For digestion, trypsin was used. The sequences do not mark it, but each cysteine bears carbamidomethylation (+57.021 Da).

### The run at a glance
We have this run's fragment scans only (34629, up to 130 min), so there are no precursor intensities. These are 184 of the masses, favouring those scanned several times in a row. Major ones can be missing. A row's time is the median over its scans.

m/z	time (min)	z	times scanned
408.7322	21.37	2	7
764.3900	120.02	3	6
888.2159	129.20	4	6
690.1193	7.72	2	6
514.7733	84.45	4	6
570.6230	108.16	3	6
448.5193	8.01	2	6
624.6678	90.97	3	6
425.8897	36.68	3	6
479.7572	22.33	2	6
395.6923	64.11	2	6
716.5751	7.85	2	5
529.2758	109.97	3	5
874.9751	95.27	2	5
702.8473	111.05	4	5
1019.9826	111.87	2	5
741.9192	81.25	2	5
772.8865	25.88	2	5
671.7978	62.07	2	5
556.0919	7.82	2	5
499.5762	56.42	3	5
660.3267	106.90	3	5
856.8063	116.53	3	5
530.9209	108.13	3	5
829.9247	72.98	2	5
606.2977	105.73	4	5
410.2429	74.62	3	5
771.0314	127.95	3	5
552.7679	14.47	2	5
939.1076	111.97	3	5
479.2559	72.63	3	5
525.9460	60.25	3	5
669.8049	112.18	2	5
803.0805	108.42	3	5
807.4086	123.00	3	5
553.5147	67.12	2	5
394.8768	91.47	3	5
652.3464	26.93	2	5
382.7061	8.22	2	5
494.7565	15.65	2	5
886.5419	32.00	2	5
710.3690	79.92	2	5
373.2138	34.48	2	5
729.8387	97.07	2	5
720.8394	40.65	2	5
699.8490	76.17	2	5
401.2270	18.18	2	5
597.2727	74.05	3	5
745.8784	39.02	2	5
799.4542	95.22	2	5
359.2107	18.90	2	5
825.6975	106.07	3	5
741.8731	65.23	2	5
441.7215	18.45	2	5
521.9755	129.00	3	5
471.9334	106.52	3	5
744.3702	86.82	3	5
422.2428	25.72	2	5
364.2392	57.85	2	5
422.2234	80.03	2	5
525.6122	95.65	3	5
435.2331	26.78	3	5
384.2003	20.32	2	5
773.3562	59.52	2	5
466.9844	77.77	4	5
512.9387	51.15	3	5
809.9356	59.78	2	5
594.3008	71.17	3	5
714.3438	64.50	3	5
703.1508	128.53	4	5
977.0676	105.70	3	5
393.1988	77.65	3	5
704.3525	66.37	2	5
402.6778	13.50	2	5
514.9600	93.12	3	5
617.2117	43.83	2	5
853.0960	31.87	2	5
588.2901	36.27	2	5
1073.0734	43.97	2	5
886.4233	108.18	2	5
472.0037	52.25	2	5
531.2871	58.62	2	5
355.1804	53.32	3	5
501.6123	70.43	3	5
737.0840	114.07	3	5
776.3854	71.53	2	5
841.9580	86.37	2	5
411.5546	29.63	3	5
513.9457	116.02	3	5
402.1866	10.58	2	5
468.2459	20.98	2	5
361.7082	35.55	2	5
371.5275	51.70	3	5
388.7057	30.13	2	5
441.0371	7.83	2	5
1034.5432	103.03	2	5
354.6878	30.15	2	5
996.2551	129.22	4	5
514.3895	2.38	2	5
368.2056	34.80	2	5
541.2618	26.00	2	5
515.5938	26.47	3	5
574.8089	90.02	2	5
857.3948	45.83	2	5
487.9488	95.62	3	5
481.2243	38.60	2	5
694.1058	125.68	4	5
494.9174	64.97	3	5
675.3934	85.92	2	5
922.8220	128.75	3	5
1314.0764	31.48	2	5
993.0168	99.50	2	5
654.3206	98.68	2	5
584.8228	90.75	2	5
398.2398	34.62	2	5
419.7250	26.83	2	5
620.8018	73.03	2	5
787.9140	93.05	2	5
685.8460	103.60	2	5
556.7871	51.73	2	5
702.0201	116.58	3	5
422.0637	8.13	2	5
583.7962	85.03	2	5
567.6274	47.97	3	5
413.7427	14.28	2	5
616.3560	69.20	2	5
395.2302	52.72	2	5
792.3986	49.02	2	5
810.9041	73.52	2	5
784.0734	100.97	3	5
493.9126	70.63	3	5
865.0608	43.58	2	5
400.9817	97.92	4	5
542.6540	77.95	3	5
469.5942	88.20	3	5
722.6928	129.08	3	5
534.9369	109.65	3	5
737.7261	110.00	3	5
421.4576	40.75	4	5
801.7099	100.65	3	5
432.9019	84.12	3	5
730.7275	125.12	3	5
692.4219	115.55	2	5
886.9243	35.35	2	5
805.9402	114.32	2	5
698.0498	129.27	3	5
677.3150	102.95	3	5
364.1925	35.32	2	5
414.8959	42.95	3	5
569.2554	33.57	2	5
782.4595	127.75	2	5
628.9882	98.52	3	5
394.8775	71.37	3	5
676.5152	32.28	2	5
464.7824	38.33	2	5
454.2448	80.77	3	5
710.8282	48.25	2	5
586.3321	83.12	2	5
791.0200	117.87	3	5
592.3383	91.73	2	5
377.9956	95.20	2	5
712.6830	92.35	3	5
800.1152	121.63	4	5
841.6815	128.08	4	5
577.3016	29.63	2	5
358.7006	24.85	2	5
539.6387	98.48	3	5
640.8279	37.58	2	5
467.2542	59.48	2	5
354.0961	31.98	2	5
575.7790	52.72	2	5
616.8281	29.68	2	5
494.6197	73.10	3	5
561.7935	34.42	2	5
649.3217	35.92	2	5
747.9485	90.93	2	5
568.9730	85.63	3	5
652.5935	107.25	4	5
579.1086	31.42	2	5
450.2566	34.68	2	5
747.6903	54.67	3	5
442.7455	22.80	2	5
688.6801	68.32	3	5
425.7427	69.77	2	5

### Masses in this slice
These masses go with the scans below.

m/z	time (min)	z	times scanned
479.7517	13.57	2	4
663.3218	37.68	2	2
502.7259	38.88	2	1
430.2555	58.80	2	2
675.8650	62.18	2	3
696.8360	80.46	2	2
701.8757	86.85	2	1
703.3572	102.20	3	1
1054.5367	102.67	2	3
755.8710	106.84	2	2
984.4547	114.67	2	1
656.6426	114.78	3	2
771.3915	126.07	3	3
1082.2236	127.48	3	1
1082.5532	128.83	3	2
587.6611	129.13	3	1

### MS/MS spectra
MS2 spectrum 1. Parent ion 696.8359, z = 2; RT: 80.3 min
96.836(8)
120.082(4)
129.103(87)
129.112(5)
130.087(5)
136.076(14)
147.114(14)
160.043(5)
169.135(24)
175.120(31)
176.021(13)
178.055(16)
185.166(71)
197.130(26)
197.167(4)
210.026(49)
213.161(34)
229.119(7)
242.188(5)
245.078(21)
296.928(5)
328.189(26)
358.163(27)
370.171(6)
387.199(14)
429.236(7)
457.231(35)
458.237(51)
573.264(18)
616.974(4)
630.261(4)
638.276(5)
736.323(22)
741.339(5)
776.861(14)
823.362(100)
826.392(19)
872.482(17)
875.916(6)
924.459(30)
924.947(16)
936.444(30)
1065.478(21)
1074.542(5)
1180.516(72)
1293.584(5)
Best hit: VLDEISYDAPDR (prob. 0.99)
Annotated peaks: 175.120 y1+ +R | 387.199 y3+ +PD | 458.237 y4+ +A | 573.264 y5+ +D | 736.323 y6+ +Y | 823.362 y7+ +S | 936.444 y8+ +I | 1065.478 y9+ +E | 1180.516 y10+ +D | 1293.584 y11+ +L | 213.161 b2+ +VL | 328.189 b3+ +D | 457.231 b4+ +E | 370.171 y3-NH3+ | 185.166 a2+ | 429.236 a4+ | 229.119 int(LD) | 245.078 int(DE) | 358.163 int(LDE) | 136.076 Y immonium

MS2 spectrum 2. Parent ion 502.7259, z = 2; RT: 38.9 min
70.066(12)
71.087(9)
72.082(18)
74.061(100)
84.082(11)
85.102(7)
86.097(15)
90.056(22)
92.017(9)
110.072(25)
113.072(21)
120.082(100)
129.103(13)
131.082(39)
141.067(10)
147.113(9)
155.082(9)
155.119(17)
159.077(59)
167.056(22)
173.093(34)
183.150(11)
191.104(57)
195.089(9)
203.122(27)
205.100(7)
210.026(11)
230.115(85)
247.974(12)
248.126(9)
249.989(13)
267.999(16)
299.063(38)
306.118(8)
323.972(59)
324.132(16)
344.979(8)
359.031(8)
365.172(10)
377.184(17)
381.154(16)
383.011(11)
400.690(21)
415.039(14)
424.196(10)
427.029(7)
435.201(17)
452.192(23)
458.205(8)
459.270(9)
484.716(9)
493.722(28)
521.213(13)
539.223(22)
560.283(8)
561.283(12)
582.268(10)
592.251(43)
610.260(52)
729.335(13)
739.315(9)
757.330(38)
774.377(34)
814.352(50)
Best hit: ADHGASAFGTA (prob. 0.99)
Annotated peaks: 90.056 y1+ +A | 191.104 y2+ +T | 248.126 y3+ +G | 324.132 b3+ +ADH | 381.154 b4+ +G | 452.192 b5+ +A | 539.223 b6+ +S | 610.260 b7+ +A | 757.330 b8+ +F | 814.352 b9+ +G | 458.205 b10++ +T | 173.093 y2-H2O+ | 230.115 y3-H2O+ | 377.184 y4-H2O+ | 400.690 y9-H2O++ | 306.118 b3-H2O+ | 521.213 b6-H2O+ | 592.251 b7-H2O+ | 739.315 b8-H2O+ | 159.077 a2+ | 424.196 a5+ | 582.268 a7+ | 729.335 a8+ | 493.722 precursor-H2O++ | 195.089 int(HG) | 205.100 int(FG) | 74.061 T immonium | 110.072 H immonium | 120.082 F immonium

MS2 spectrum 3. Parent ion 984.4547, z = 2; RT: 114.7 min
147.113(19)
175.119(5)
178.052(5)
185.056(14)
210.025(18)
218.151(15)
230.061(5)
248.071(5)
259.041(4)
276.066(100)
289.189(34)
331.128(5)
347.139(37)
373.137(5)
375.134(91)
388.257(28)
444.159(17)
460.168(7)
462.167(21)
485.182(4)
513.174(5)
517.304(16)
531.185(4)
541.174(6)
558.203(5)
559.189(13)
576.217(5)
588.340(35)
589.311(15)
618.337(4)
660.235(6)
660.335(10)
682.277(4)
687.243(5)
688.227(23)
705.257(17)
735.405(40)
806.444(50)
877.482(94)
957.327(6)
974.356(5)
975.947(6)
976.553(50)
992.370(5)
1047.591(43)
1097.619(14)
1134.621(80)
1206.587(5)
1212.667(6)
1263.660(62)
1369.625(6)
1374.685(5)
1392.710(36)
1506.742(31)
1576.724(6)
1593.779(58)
Best hit: CDVSNEESAVAAFAEVAAK (prob. 0.99)
Annotated peaks: 147.113 y1+ +K | 218.151 y2+ +A | 289.189 y3+ +A | 388.257 y4+ +V | 517.304 y5+ +E | 588.340 y6+ +A | 735.405 y7+ +F | 806.444 y8+ +A | 877.482 y9+ +A | 976.553 y10+ +V | 1047.591 y11+ +A | 1134.621 y12+ +S | 1263.660 y13+ +E | 1392.710 y14+ +E | 1506.742 y15+ +N | 1593.779 y16+ +S | 276.066 b2+ +CD | 375.134 b3+ +V | 462.167 b4+ +S | 576.217 b5+ +N | 705.257 b6+ +E | 992.370 b9+ +ESA | 1374.685 y14-H2O+ | 444.159 b4-H2O+ | 558.203 b5-H2O+ | 559.189 b5-NH3+ | 687.243 b6-H2O+ | 688.227 b6-NH3+ | 974.356 b9-H2O+ | 248.071 a2+ | 347.139 a3+ | 975.947 precursor-NH3++ | 331.128 int(SNE) | 373.137 int(NEE) | 460.168 int(SNEE)

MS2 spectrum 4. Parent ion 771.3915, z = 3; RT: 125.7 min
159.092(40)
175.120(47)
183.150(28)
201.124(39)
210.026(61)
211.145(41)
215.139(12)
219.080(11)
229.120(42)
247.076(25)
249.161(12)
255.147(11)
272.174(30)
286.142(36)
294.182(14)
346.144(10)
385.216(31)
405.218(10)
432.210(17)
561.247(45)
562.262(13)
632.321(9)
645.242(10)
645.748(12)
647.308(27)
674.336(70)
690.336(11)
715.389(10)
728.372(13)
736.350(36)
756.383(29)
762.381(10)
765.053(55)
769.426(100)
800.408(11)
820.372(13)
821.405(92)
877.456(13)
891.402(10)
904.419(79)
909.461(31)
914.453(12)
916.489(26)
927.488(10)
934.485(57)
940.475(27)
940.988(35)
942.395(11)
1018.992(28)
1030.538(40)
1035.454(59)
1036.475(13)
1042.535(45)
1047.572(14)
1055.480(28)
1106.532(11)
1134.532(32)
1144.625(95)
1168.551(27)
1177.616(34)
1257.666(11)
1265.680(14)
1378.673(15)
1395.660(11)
Best hit: IDGFPQEHMLPLLFIECPR (prob. 0.99)
Annotated peaks: 175.120 y1+ +R | 272.174 y2+ +P | 432.210 y3+ +C | 561.247 y4+ +E | 674.336 y5+ +I | 821.405 y6+ +F | 934.485 y7+ +L | 1047.572 y8+ +L | 1144.625 y9+ +P | 940.475 y15++ | 1042.535 y17++ +GF | 229.120 b2+ +ID | 286.142 b3+ +G | 1055.480 b9+ | 1168.551 b10+ +L | 1378.673 b12+ +PL | 940.988 b16++ | 255.147 y2-NH3+ | 916.489 y7-H2O+ | 1030.538 y8-NH3+ | 201.124 a2+ | 183.150 int(LP-CO) | 211.145 int(LP) | 736.350 int(PQEHML)

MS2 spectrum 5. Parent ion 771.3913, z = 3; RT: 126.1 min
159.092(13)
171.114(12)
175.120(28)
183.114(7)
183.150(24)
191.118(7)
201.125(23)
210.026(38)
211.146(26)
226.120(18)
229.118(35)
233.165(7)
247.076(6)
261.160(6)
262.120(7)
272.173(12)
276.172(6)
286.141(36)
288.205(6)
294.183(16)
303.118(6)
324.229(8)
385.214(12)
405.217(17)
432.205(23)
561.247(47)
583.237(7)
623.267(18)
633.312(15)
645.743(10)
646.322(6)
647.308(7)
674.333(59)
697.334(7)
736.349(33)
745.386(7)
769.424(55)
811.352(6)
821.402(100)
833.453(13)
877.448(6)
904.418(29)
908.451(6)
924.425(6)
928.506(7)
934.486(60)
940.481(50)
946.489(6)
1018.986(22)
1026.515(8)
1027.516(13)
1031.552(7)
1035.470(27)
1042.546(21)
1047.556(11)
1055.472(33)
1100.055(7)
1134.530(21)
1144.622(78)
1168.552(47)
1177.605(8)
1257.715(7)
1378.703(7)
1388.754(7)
Same precursor as scan 4 and at about the same time. Shared peaks include that scan's y2+, y3+, y4+, y5+, y6+, y7+, y9+ and y15++.
Best hit: IDGFPQEHMLPLLFIECPR (prob. 0.99)
Annotated peaks: 175.120 y1+ +R | 272.173 y2+ +P | 432.205 y3+ +C | 561.247 y4+ +E | 674.333 y5+ +I | 821.402 y6+ +F | 934.486 y7+ +L | 1144.622 y9+ +PL | 1257.715 y10+ +L | 1388.754 y11+ +M | 940.481 y15++ | 1100.055 y18++ +DGF | 229.118 b2+ +ID | 286.141 b3+ +G | 924.425 b8+ | 1055.472 b9+ +M | 1168.552 b10+ +L | 633.312 b11++ +P | 1378.703 b12+ +L | 201.125 a2+ | 183.150 int(LP-CO) | 211.146 int(LP) | 226.120 int(PQ) | 233.165 int(LF-CO) | 261.160 int(LF) | 324.229 int(LPL) | 623.267 int(PQEHM) | 736.349 int(PQEHML)

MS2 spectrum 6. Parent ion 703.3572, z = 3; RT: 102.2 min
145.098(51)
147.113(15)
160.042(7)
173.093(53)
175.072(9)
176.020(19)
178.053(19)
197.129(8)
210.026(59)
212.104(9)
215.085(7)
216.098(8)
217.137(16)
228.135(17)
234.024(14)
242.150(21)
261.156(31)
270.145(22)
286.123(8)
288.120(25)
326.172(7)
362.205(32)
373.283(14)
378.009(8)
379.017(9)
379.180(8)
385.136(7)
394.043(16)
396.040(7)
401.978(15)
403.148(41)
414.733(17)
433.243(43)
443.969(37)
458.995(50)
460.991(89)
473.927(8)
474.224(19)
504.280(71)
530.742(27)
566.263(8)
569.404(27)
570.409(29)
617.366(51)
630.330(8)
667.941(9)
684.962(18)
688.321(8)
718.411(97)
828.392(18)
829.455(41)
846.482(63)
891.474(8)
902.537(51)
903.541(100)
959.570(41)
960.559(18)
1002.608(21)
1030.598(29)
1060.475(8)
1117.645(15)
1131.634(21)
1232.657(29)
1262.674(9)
Best hit: SSINTNASAMTALQTLAATNK (prob. 0.99)
Annotated peaks: 147.113 y1+ +K | 261.156 y2+ +N | 362.205 y3+ +T | 433.243 y4+ +A | 504.280 y5+ +A | 617.366 y6+ +L | 718.411 y7+ +T | 846.482 y8+ +Q | 959.570 y9+ +L | 1030.598 y10+ +A | 1131.634 y11+ +T | 1262.674 y12+ +M | 175.072 b2+ +SS | 688.321 b7+ | 173.093 y3-NH3++ | 829.455 y8-NH3+ | 414.733 y8-H2O++ | 270.145 b3-H2O+ | 828.392 b9-H2O+ | 1060.475 b11-H2O+ | 216.098 int(NT) | 228.135 int(IN) | 242.150 int(LQ)
Looks chimeric with: TADDVGFEPVLLK (2+, m/z 702.37): 288.120 b3+ | 373.283 y3+ | 403.148 b4+ | 569.404 y5+ | 902.537 y8+

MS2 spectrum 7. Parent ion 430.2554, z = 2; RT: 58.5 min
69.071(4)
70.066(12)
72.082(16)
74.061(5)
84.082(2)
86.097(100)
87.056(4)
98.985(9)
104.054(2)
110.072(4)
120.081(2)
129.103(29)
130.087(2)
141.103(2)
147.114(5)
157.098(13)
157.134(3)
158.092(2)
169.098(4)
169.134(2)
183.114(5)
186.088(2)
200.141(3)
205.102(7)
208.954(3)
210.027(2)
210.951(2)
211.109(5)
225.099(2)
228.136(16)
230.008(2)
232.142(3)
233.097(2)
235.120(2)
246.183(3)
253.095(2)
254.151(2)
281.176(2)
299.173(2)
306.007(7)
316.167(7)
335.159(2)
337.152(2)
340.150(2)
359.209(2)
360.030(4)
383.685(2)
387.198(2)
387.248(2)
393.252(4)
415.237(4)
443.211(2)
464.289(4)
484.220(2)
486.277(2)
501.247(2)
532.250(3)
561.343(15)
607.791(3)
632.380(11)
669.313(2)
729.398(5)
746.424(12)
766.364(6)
Best hit: INAPAFVK (prob. 0.99)
Annotated peaks: 147.114 y1+ +K | 246.183 y2+ +V | 393.252 y3+ +F | 464.289 y4+ +A | 561.343 y5+ +P | 281.176 y5++ | 632.380 y6+ +A | 746.424 y7+ +N | 228.136 b2+ +IN | 299.173 b3+ +A | 129.103 y1-H2O+ | 130.087 y1-NH3+ | 729.398 y7-NH3+ | 211.109 b2-NH3+ | 200.141 a2+ | 141.103 int(AP-CO) | 158.092 int(NA-CO) | 169.098 int(AP) | 186.088 int(NA) | 316.167 int(PAF) | 415.237 int(PAFV) | 70.066 P immonium | 72.082 V immonium | 84.082 K-NH3 immonium | 86.097 L/I immonium | 87.056 N immonium | 120.081 F immonium

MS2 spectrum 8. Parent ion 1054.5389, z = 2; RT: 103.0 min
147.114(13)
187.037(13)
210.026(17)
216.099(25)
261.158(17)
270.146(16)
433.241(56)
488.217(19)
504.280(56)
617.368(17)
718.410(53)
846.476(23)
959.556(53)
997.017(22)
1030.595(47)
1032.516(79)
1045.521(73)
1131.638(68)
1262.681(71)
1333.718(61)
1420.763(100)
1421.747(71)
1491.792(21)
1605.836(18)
Same neutral mass as scan 6, at another charge. The peaks in common include that scan's y5+, y6+, y7+, y8+, y9+, y10+, y11+ and y12+.
Best hit: SSINTNASAMTALQTLAATNK (prob. 0.99)
Annotated peaks: 147.114 y1+ +K | 261.158 y2+ +N | 433.241 y4+ +AT | 504.280 y5+ +A | 617.368 y6+ +L | 718.410 y7+ +T | 846.476 y8+ +Q | 959.556 y9+ +L | 1030.595 y10+ +A | 1131.638 y11+ +T | 1262.681 y12+ +M | 1333.718 y13+ +A | 1420.763 y14+ +S | 1491.792 y15+ +A | 1605.836 y16+ +N | 270.146 b3-H2O+ | 1045.521 precursor-H2O++ | 216.099 int(NT)

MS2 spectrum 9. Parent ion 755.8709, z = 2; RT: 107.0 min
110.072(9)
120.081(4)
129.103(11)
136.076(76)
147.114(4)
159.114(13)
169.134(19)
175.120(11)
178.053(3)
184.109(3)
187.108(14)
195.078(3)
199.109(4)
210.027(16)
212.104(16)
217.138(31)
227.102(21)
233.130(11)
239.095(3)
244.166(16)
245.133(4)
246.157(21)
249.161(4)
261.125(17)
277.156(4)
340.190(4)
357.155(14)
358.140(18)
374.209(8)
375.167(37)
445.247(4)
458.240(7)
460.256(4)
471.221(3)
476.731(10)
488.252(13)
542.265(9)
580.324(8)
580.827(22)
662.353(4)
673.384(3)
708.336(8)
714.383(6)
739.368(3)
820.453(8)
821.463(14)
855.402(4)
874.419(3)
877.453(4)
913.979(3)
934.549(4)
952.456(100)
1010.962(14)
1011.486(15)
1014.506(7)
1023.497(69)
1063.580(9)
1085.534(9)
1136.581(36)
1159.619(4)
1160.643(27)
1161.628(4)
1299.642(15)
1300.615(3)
Best hit: NPYLAPFEEFQR (prob. 0.99)
Annotated peaks: 175.120 y1+ +R | 708.336 y5+ | 855.402 y6+ +F | 952.456 y7+ +P | 476.731 y7++ | 1023.497 y8+ +A | 1136.581 y9+ +L | 1299.642 y10+ +Y | 212.104 b2+ +NP | 375.167 b3+ +Y | 488.252 b4+ +L | 195.078 b2-NH3+ | 357.155 b3-H2O+ | 358.140 b3-NH3+ | 471.221 b4-NH3+ | 542.265 b5-NH3+ | 184.109 a2+ | 460.256 a4+ | 233.130 int(PY-CO) | 249.161 int(YL-CO) | 261.125 int(PY) | 277.156 int(YL) | 374.209 int(PYL) | 445.247 int(PYLA) | 120.081 F immonium | 136.076 Y immonium

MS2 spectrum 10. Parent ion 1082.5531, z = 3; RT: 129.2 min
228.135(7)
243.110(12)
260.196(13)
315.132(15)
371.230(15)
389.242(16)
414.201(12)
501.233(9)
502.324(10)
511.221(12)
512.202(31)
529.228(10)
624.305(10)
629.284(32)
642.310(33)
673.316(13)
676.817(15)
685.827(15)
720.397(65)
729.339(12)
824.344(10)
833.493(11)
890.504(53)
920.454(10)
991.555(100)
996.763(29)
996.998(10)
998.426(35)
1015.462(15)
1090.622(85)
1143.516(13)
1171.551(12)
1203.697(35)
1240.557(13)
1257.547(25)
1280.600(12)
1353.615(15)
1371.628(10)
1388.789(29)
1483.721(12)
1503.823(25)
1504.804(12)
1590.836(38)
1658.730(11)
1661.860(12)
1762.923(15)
Best hit: QADVDICNVQNILTASN(deam)GQLVTGISMIELK (prob. 0.98)
Annotated peaks: 260.196 y2+ +LK | 389.242 y3+ +E | 502.324 y4+ +I | 720.397 y6+ +SM | 833.493 y7+ +I | 890.504 y8+ +G | 991.555 y9+ +T | 1090.622 y10+ +V | 1203.697 y11+ +L | 1388.789 y13+ +GQ | 1503.823 y14+ +N(deam) | 1590.836 y15+ +S | 1661.860 y16+ +A | 1762.923 y17+ +T | 315.132 b3+ +QAD | 414.201 b4+ +V | 529.228 b5+ +D | 642.310 b6+ +I | 1015.462 b9+ +CNV | 1143.516 b10+ +Q | 1257.547 b11+ +N | 1483.721 b13+ +IL | 371.230 y3-H2O+ | 511.221 b5-H2O+ | 512.202 b5-NH3+ | 624.305 b6-H2O+ | 998.426 b9-NH3+ | 1353.615 b12-NH3+ | 501.233 a5+ | 228.135 int(VQ) | 243.110 int(QN)

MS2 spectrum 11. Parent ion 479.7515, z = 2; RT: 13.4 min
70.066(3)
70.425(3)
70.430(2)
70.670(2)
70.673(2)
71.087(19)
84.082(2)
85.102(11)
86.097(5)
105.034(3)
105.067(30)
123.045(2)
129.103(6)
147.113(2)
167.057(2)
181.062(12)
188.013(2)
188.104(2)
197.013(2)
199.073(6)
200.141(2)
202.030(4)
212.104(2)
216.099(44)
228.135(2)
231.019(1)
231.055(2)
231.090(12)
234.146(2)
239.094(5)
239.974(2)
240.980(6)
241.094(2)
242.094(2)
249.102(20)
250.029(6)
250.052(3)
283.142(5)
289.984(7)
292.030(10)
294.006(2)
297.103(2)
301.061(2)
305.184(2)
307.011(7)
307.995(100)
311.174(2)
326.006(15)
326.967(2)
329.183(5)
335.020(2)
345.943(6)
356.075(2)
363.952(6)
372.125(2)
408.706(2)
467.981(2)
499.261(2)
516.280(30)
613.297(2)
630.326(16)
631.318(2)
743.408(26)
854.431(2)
Best hit: SQLNPNASK (prob. 0.99)
Annotated peaks: 147.113 y1+ +K | 234.146 y2+ +S | 305.184 y3+ +A | 516.280 y5+ +PN | 630.326 y6+ +N | 743.408 y7+ +L | 216.099 b2+ +SQ | 329.183 b3+ +L | 129.103 y1-H2O+ | 613.297 y6-NH3+ | 199.073 b2-NH3+ | 311.174 b3-H2O+ | 188.104 a2+ | 283.142 int(PNA) | 70.066 P immonium | 84.082 K-NH3 immonium | 86.097 L/I immonium

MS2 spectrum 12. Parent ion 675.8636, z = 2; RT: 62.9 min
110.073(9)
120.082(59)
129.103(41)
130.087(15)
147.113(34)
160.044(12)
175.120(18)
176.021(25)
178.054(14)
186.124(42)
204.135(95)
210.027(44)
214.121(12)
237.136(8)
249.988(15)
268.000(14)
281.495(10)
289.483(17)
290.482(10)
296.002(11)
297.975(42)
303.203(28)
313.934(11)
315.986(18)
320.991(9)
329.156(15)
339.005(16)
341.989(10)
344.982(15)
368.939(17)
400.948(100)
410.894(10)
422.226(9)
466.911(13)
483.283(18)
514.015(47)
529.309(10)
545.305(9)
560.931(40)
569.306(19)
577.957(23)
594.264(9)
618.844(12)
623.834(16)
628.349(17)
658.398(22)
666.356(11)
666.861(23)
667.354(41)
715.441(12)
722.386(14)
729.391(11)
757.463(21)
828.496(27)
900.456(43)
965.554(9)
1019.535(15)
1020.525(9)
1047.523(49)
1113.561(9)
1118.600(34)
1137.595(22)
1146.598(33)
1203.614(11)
Best hit: NVGDHAVLVEAAR (prob. 0.90)
Annotated peaks: 175.120 y1+ +R | 545.305 y5+ | 658.398 y6+ +L | 757.463 y7+ +V | 828.496 y8+ +A | 965.554 y9+ +H | 483.283 y9++ | 1137.595 y11+ +GD | 569.306 y11++ | 618.844 y12++ +V | 214.121 b2+ +NV | 594.264 b6+ | 186.124 a2+ | 666.861 precursor-H2O++ | 667.354 precursor-NH3++ | 110.073 H immonium
Looks chimeric with: RGDTVVTGGGFVGK (2+, m/z 675.36): 147.113 y1+ | 204.135 y2+ | 303.203 y3+ | 329.156 b3+ | 628.349 b6+ | 722.386 y8+ | 729.391 b7+ | 900.456 b10+ | 1047.523 b11+ | 1146.598 b12+ | 1203.614 b13+

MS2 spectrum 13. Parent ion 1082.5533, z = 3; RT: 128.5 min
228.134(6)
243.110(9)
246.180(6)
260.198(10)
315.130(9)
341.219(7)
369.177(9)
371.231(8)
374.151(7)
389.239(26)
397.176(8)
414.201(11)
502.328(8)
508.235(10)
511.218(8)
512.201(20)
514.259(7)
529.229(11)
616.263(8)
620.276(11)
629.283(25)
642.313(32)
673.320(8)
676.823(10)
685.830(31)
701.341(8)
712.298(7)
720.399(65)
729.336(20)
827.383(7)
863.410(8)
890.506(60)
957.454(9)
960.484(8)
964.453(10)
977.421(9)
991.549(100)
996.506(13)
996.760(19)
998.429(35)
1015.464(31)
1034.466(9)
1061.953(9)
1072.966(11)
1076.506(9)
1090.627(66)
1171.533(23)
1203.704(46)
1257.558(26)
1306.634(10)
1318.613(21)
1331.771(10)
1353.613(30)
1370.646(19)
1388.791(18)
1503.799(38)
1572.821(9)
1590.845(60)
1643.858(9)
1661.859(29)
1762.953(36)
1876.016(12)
The same precursor as scan 10. The peaks in common include scan 10's y9+, y10+, y11+, y13+, y14+, y15+, y16+ and y17+.
Best hit: QADVDICNVQNILTASN(deam)GQLVTGISMIELK (prob. 0.98)
Annotated peaks: 260.198 y2+ +LK | 389.239 y3+ +E | 502.328 y4+ +I | 720.399 y6+ +SM | 890.506 y8+ +GI | 991.549 y9+ +T | 1090.627 y10+ +V | 1203.704 y11+ +L | 1331.771 y12+ +Q | 1388.791 y13+ +G | 1503.799 y14+ +N(deam) | 1590.845 y15+ +S | 1661.859 y16+ +A | 1762.953 y17+ +T | 1876.016 y18+ +L | 315.130 b3+ +QAD | 414.201 b4+ +V | 529.229 b5+ +D | 642.313 b6+ +I | 1015.464 b9+ +CNV | 1257.558 b11+ +QN | 1370.646 b12+ +I | 371.231 y3-H2O+ | 1572.821 y15-H2O+ | 1643.858 y16-H2O+ | 397.176 b4-NH3+ | 511.218 b5-H2O+ | 512.201 b5-NH3+ | 998.429 b9-NH3+ | 1353.613 b12-NH3+ | 228.134 int(VQ) | 243.110 int(QN) | 341.219 int(NIL) | 374.151 int(CNV)

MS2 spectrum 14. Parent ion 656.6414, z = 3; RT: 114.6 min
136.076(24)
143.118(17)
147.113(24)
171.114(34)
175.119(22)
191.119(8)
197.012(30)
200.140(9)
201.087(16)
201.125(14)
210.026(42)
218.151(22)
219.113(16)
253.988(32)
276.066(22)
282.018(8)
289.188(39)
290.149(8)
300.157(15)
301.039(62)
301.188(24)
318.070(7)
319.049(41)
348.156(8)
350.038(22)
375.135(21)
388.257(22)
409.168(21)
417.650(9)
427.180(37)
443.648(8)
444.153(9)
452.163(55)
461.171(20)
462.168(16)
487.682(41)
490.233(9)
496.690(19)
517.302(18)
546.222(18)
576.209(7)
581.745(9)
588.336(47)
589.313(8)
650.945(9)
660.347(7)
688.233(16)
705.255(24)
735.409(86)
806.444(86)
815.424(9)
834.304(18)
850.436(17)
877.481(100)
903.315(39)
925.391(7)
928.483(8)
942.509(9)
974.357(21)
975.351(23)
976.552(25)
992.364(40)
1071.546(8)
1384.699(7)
The same neutral mass as scan 3, in a different charge state and at about the same time. Recurring here: scan 3's y3+, y4+, y5+, y6+, y7+, y8+, y9+ and y10+.
Best hit: CDVSNEESAVAAFAEVAAK (prob. 0.99)
Annotated peaks: 147.113 y1+ +K | 218.151 y2+ +A | 289.188 y3+ +A | 388.257 y4+ +V | 517.302 y5+ +E | 588.336 y6+ +A | 735.409 y7+ +F | 806.444 y8+ +A | 877.481 y9+ +A | 976.552 y10+ +V | 276.066 b2+ +CD | 375.135 b3+ +V | 462.168 b4+ +S | 576.209 b5+ +N | 705.255 b6+ +E | 834.304 b7+ +E | 992.364 b9+ +SA | 200.140 y2-H2O+ | 201.125 y2-NH3+ | 444.153 b4-H2O+ | 688.233 b6-NH3+ | 903.315 b8-H2O+ | 974.357 b9-H2O+ | 143.118 int(AV-CO) | 171.114 int(AV) | 191.119 int(AF-CO) | 201.087 int(AE) | 219.113 int(AF) | 290.149 int(AAF) | 300.157 int(AEV) | 348.156 int(FAE)

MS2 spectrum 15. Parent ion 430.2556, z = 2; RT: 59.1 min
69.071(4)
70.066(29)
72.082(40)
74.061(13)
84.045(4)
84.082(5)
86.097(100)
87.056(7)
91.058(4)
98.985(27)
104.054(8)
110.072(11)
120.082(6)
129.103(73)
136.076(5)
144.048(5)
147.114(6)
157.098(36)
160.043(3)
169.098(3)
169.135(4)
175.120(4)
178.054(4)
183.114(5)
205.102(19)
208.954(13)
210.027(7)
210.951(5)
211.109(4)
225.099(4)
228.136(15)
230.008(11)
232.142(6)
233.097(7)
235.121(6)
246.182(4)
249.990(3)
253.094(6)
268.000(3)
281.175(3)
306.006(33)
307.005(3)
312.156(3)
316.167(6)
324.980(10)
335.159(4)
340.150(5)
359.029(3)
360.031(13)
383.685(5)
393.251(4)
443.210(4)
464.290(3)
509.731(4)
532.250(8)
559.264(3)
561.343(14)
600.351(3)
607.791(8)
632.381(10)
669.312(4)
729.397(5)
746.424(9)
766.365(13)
Same precursor as scan 7. The peaks in common include scan 7's y1+, y2+, y3+, y4+, y5+, y5++, y6+ and y7+.
Best hit: INAPAFVK (prob. 0.99)
Annotated peaks: 147.114 y1+ +K | 246.182 y2+ +V | 393.251 y3+ +F | 464.290 y4+ +A | 561.343 y5+ +P | 281.175 y5++ | 632.381 y6+ +A | 746.424 y7+ +N | 228.136 b2+ +IN | 129.103 y1-H2O+ | 729.397 y7-NH3+ | 211.109 b2-NH3+ | 316.167 int(PAF) | 70.066 P immonium | 72.082 V immonium | 84.082 K-NH3 immonium | 86.097 L/I immonium | 87.056 N immonium | 120.082 F immonium

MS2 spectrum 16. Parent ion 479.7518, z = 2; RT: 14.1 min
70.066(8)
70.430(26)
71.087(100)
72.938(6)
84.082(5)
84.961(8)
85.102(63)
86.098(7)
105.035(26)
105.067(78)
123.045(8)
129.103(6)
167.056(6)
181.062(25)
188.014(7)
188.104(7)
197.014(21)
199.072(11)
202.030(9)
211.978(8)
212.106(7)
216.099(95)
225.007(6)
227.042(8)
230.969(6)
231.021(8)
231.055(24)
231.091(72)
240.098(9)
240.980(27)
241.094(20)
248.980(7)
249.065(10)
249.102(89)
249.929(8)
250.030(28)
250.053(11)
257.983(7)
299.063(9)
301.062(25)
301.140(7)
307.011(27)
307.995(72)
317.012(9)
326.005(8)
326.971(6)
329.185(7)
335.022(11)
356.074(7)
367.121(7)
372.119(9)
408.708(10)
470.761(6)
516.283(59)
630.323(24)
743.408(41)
The same precursor as scan 11. Recurring here: scan 11's b2+, b3+, y5+, y6+ and y7+.
Best hit: SQLNPNASK (prob. 0.90)
Annotated peaks: 516.283 y5+ | 630.323 y6+ +N | 743.408 y7+ +L | 216.099 b2+ +SQ | 329.185 b3+ +L | 129.103 y1-H2O+ | 199.072 b2-NH3+ | 188.104 a2+ | 70.066 P immonium | 84.082 K-NH3 immonium | 86.098 L/I immonium

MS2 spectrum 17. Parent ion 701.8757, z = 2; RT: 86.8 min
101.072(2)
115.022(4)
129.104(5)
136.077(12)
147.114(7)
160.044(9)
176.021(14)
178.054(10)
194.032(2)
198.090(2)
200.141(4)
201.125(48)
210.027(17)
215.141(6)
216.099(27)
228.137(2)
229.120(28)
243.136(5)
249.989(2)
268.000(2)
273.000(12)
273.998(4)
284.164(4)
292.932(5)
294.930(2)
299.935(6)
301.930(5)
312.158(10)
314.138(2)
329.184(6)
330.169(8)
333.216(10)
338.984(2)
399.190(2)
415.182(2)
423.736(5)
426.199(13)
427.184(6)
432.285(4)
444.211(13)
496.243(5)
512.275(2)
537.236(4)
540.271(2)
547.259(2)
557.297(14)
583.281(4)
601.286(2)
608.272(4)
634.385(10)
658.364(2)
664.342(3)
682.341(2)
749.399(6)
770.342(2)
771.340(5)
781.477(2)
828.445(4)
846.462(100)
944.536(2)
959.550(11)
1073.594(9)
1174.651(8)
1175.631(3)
Best hit: DITNLPDTTVSVK (prob. 0.99)
Annotated peaks: 147.114 y1+ +K | 333.216 y3+ +SV | 432.285 y4+ +V | 634.385 y6+ +TT | 846.462 y8+ +PD | 423.736 y8++ | 959.550 y9+ +L | 1073.594 y10+ +N | 1174.651 y11+ +T | 229.120 b2+ +DI | 330.169 b3+ +T | 444.211 b4+ +N | 557.297 b5+ +L | 129.104 y1-H2O+ | 828.445 y8-H2O+ | 312.158 b3-H2O+ | 426.199 b4-H2O+ | 427.184 b4-NH3+ | 540.271 b5-NH3+ | 201.125 a2+ | 198.090 int(TN-H2O) | 200.141 int(NL-CO) | 215.141 int(IT) | 216.099 int(TN) | 228.137 int(NL) | 314.138 int(PDT) | 329.184 int(ITN) | 415.182 int(PDTT) | 601.286 int(PDTTVS)

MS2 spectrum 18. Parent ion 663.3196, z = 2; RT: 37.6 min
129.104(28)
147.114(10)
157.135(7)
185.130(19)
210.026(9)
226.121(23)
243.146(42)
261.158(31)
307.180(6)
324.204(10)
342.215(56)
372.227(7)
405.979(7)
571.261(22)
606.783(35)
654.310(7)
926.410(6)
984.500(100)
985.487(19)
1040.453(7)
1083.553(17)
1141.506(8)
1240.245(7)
Best hit: no peptide assigned

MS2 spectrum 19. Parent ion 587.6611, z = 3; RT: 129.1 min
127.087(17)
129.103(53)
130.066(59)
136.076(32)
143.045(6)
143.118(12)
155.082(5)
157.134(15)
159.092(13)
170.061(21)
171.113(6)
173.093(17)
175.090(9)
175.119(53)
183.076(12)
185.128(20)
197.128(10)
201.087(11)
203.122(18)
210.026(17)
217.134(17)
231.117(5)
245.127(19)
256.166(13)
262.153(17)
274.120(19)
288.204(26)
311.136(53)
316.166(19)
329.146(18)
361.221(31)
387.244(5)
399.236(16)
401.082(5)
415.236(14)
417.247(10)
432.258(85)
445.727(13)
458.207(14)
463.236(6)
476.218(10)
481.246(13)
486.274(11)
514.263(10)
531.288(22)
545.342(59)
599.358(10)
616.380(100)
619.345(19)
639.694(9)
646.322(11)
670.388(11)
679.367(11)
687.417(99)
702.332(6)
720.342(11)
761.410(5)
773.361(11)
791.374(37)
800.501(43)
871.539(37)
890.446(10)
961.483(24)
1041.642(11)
Best hit: EAQFPFAVALAALAVSR (prob. 0.99)
Annotated peaks: 175.119 y1+ +R | 262.153 y2+ +S | 361.221 y3+ +V | 432.258 y4+ +A | 545.342 y5+ +L | 616.380 y6+ +A | 687.417 y7+ +A | 800.501 y8+ +L | 871.539 y9+ +A | 1041.642 y11+ +AV | 201.087 b2+ +EA | 329.146 b3+ +Q | 476.218 b4+ +F | 720.342 b6+ +PF | 791.374 b7+ +A | 890.446 b8+ +V | 961.483 b9+ +A | 245.127 y2-NH3+ | 415.236 y4-NH3+ | 599.358 y6-NH3+ | 670.388 y7-NH3+ | 183.076 b2-H2O+ | 311.136 b3-H2O+ | 458.207 b4-H2O+ | 702.332 b6-H2O+ | 773.361 b7-H2O+ | 173.093 a2+ | 143.118 int(AV-CO) | 157.134 int(AL-CO) | 171.113 int(AV) | 185.128 int(AL) | 256.166 int(ALA) | 316.166 int(PFA) | 463.236 int(FPFA) | 486.274 int(PFAVA)

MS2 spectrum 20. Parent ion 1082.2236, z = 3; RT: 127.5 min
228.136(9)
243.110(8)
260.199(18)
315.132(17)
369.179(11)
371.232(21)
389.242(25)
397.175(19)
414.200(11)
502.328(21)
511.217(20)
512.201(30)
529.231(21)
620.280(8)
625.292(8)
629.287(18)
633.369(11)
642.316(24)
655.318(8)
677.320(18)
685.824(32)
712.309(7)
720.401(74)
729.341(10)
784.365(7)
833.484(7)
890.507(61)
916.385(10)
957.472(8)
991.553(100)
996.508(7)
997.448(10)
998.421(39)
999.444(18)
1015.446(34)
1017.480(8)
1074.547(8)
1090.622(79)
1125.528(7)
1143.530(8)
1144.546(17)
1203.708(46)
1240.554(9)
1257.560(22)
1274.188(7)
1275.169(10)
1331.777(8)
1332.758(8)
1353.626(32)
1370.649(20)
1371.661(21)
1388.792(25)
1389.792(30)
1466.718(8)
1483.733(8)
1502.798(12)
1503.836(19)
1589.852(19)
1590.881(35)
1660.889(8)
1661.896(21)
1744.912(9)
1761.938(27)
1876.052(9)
Against scan 10, the neutral mass is about 0.99 Da lighter. The peaks in common include scan 10's y4+, y6+, y7+, y8+, y9+, y10+, y11+ and y13+. Shifted by that mass: that scan's y15+ to 1589.852, y16+ to 1660.889, y17+ to 1761.938.
Best hit: QADVDICNVQNILTASNGQLVTGISMIELK (prob. 0.99)
Annotated peaks: 260.199 y2+ +LK | 389.242 y3+ +E | 502.328 y4+ +I | 633.369 y5+ +M | 720.401 y6+ +S | 833.484 y7+ +I | 890.507 y8+ +G | 991.553 y9+ +T | 1090.622 y10+ +V | 1203.708 y11+ +L | 1331.777 y12+ +Q | 1388.792 y13+ +G | 1589.852 y15+ +SN | 1660.889 y16+ +A | 1761.938 y17+ +T | 315.132 b3+ +QAD | 414.200 b4+ +V | 529.231 b5+ +D | 642.316 b6+ +I | 916.385 b8+ +CN | 1015.446 b9+ +V | 1143.530 b10+ +Q | 1257.560 b11+ +N | 1370.649 b12+ +I | 1483.733 b13+ +L | 371.232 y3-H2O+ | 1744.912 y17-NH3+ | 397.175 b4-NH3+ | 511.217 b5-H2O+ | 512.201 b5-NH3+ | 625.292 b6-NH3+ | 997.448 b9-H2O+ | 998.421 b9-NH3+ | 1353.626 b12-NH3+ | 1466.718 b13-NH3+ | 228.136 int(VQ) | 243.110 int(QN) | 1371.661 b12+ iso1 | 1389.792 y13+ iso1

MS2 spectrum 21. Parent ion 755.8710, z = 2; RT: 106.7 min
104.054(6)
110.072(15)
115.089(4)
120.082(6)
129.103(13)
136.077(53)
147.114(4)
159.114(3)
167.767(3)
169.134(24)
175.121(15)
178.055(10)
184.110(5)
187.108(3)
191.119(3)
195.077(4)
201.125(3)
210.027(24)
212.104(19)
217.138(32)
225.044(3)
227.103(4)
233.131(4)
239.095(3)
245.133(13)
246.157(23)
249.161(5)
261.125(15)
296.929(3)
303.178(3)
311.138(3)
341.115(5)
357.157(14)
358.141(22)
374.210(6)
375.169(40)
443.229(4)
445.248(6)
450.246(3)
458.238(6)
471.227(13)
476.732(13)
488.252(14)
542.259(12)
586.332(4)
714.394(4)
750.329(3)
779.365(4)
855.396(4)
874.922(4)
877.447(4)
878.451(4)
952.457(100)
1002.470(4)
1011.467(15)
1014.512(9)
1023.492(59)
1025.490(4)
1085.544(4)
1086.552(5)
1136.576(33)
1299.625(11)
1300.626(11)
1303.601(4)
Same precursor as scan 9 and at about the same time. Recurring here: scan 9's b3+, b4+, y1+, y6+, y7+, y7++, y8+ and y9+.
Best hit: NPYLAPFEEFQR (prob. 0.99)
Annotated peaks: 175.121 y1+ +R | 303.178 y2+ +Q | 450.246 y3+ +F | 855.396 y6+ +FEE | 952.457 y7+ +P | 476.732 y7++ | 1023.492 y8+ +A | 1136.576 y9+ +L | 212.104 b2+ +NP | 375.169 b3+ +Y | 488.252 b4+ +L | 195.077 b2-NH3+ | 357.157 b3-H2O+ | 358.141 b3-NH3+ | 471.227 b4-NH3+ | 542.259 b5-NH3+ | 184.110 a2+ | 233.131 int(PY-CO) | 261.125 int(PY) | 374.210 int(PYL) | 445.248 int(PYLA) | 120.082 F immonium | 136.077 Y immonium

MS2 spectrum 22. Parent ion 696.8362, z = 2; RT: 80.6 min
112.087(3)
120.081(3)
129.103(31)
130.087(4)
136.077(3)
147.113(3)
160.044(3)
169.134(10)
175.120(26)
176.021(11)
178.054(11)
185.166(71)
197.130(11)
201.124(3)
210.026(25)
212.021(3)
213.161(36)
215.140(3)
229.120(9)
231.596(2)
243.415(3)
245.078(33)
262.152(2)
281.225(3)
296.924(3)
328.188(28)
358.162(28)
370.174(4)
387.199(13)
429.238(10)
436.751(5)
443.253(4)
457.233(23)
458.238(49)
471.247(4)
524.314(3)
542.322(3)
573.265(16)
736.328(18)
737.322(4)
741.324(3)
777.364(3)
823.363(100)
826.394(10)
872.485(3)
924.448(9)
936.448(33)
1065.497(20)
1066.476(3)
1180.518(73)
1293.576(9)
The same precursor as scan 1 and at about the same time. The peaks in common include scan 1's y3+, y4+, y5+, y6+, y7+, y8+, y9+ and y10+.
Best hit: VLDEISYDAPDR (prob. 0.99)
Annotated peaks: 175.120 y1+ +R | 387.199 y3+ +PD | 458.238 y4+ +A | 573.265 y5+ +D | 736.328 y6+ +Y | 823.363 y7+ +S | 936.448 y8+ +I | 1065.497 y9+ +E | 1180.518 y10+ +D | 213.161 b2+ +VL | 328.188 b3+ +D | 457.233 b4+ +E | 370.174 y3-NH3+ | 185.166 a2+ | 429.238 a4+ | 201.124 int(IS) | 229.120 int(LD) | 245.078 int(DE) | 358.162 int(LDE) | 471.247 int(LDEI) | 112.087 R-NH3 immonium | 136.077 Y immonium

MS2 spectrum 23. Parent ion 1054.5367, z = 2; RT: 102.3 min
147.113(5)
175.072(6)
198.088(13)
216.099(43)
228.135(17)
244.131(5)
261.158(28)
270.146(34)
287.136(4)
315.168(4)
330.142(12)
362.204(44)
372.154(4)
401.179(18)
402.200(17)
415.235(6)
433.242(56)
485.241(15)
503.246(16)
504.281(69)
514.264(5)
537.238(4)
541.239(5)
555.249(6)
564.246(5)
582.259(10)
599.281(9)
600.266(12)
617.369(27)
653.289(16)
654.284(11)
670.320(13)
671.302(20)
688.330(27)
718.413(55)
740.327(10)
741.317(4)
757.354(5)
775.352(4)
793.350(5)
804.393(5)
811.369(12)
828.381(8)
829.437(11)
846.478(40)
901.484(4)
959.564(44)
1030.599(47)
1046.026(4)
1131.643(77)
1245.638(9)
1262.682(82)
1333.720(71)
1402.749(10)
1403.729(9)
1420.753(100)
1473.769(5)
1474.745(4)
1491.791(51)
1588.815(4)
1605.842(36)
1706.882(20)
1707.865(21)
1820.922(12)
Same precursor as scan 8. Recurring here: that scan's y9+, y10+, y11+, y12+, y13+, y14+, y15+ and y16+.
Best hit: SSINTNASAMTALQTLAATNK (prob. 0.99)
Annotated peaks: 147.113 y1+ +K | 261.158 y2+ +N | 362.204 y3+ +T | 433.242 y4+ +A | 504.281 y5+ +A | 617.369 y6+ +L | 718.413 y7+ +T | 846.478 y8+ +Q | 959.564 y9+ +L | 1030.599 y10+ +A | 1131.643 y11+ +T | 1262.682 y12+ +M | 1333.720 y13+ +A | 1420.753 y14+ +S | 1491.791 y15+ +A | 1605.842 y16+ +N | 1706.882 y17+ +T | 1820.922 y18+ +N | 175.072 b2+ +SS | 402.200 b4+ +IN | 503.246 b5+ +T | 688.330 b7+ +NA | 775.352 b8+ +S | 244.131 y2-NH3+ | 415.235 y4-H2O+ | 829.437 y8-NH3+ | 1402.749 y14-H2O+ | 1403.729 y14-NH3+ | 1473.769 y15-H2O+ | 1588.815 y16-NH3+ | 270.146 b3-H2O+ | 485.241 b5-H2O+ | 599.281 b6-H2O+ | 600.266 b6-NH3+ | 670.320 b7-H2O+ | 671.302 b7-NH3+ | 757.354 b8-H2O+ | 828.381 b9-H2O+ | 1046.026 precursor-NH3++ | 198.088 int(NT-H2O) | 216.099 int(NT) | 228.135 int(IN) | 287.136 int(TNA) | 315.168 int(SIN) | 330.142 int(NTN) | 401.179 int(NTNA)

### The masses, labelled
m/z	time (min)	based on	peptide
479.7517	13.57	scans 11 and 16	SQLNPNASK
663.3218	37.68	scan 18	unassigned
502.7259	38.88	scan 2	ADHGASAFGTA
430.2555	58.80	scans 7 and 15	INAPAFVK
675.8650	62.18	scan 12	NVGDHAVLVEAAR
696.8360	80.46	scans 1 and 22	VLDEISYDAPDR
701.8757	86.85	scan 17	DITNLPDTTVSVK
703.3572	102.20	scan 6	SSINTNASAMTALQTLAATNK
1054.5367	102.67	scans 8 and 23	SSINTNASAMTALQTLAATNK
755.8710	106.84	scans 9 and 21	NPYLAPFEEFQR
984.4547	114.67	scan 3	CDVSNEESAVAAFAEVAAK
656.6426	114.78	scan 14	CDVSNEESAVAAFAEVAAK
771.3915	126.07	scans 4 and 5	IDGFPQEHMLPLLFIECPR
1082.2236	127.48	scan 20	QADVDICNVQNILTASNGQLVTGISMIELK
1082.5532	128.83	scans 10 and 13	QADVDICNVQNILTASN(deam)GQLVTGISMIELK
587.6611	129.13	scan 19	EAQFPFAVALAALAVSR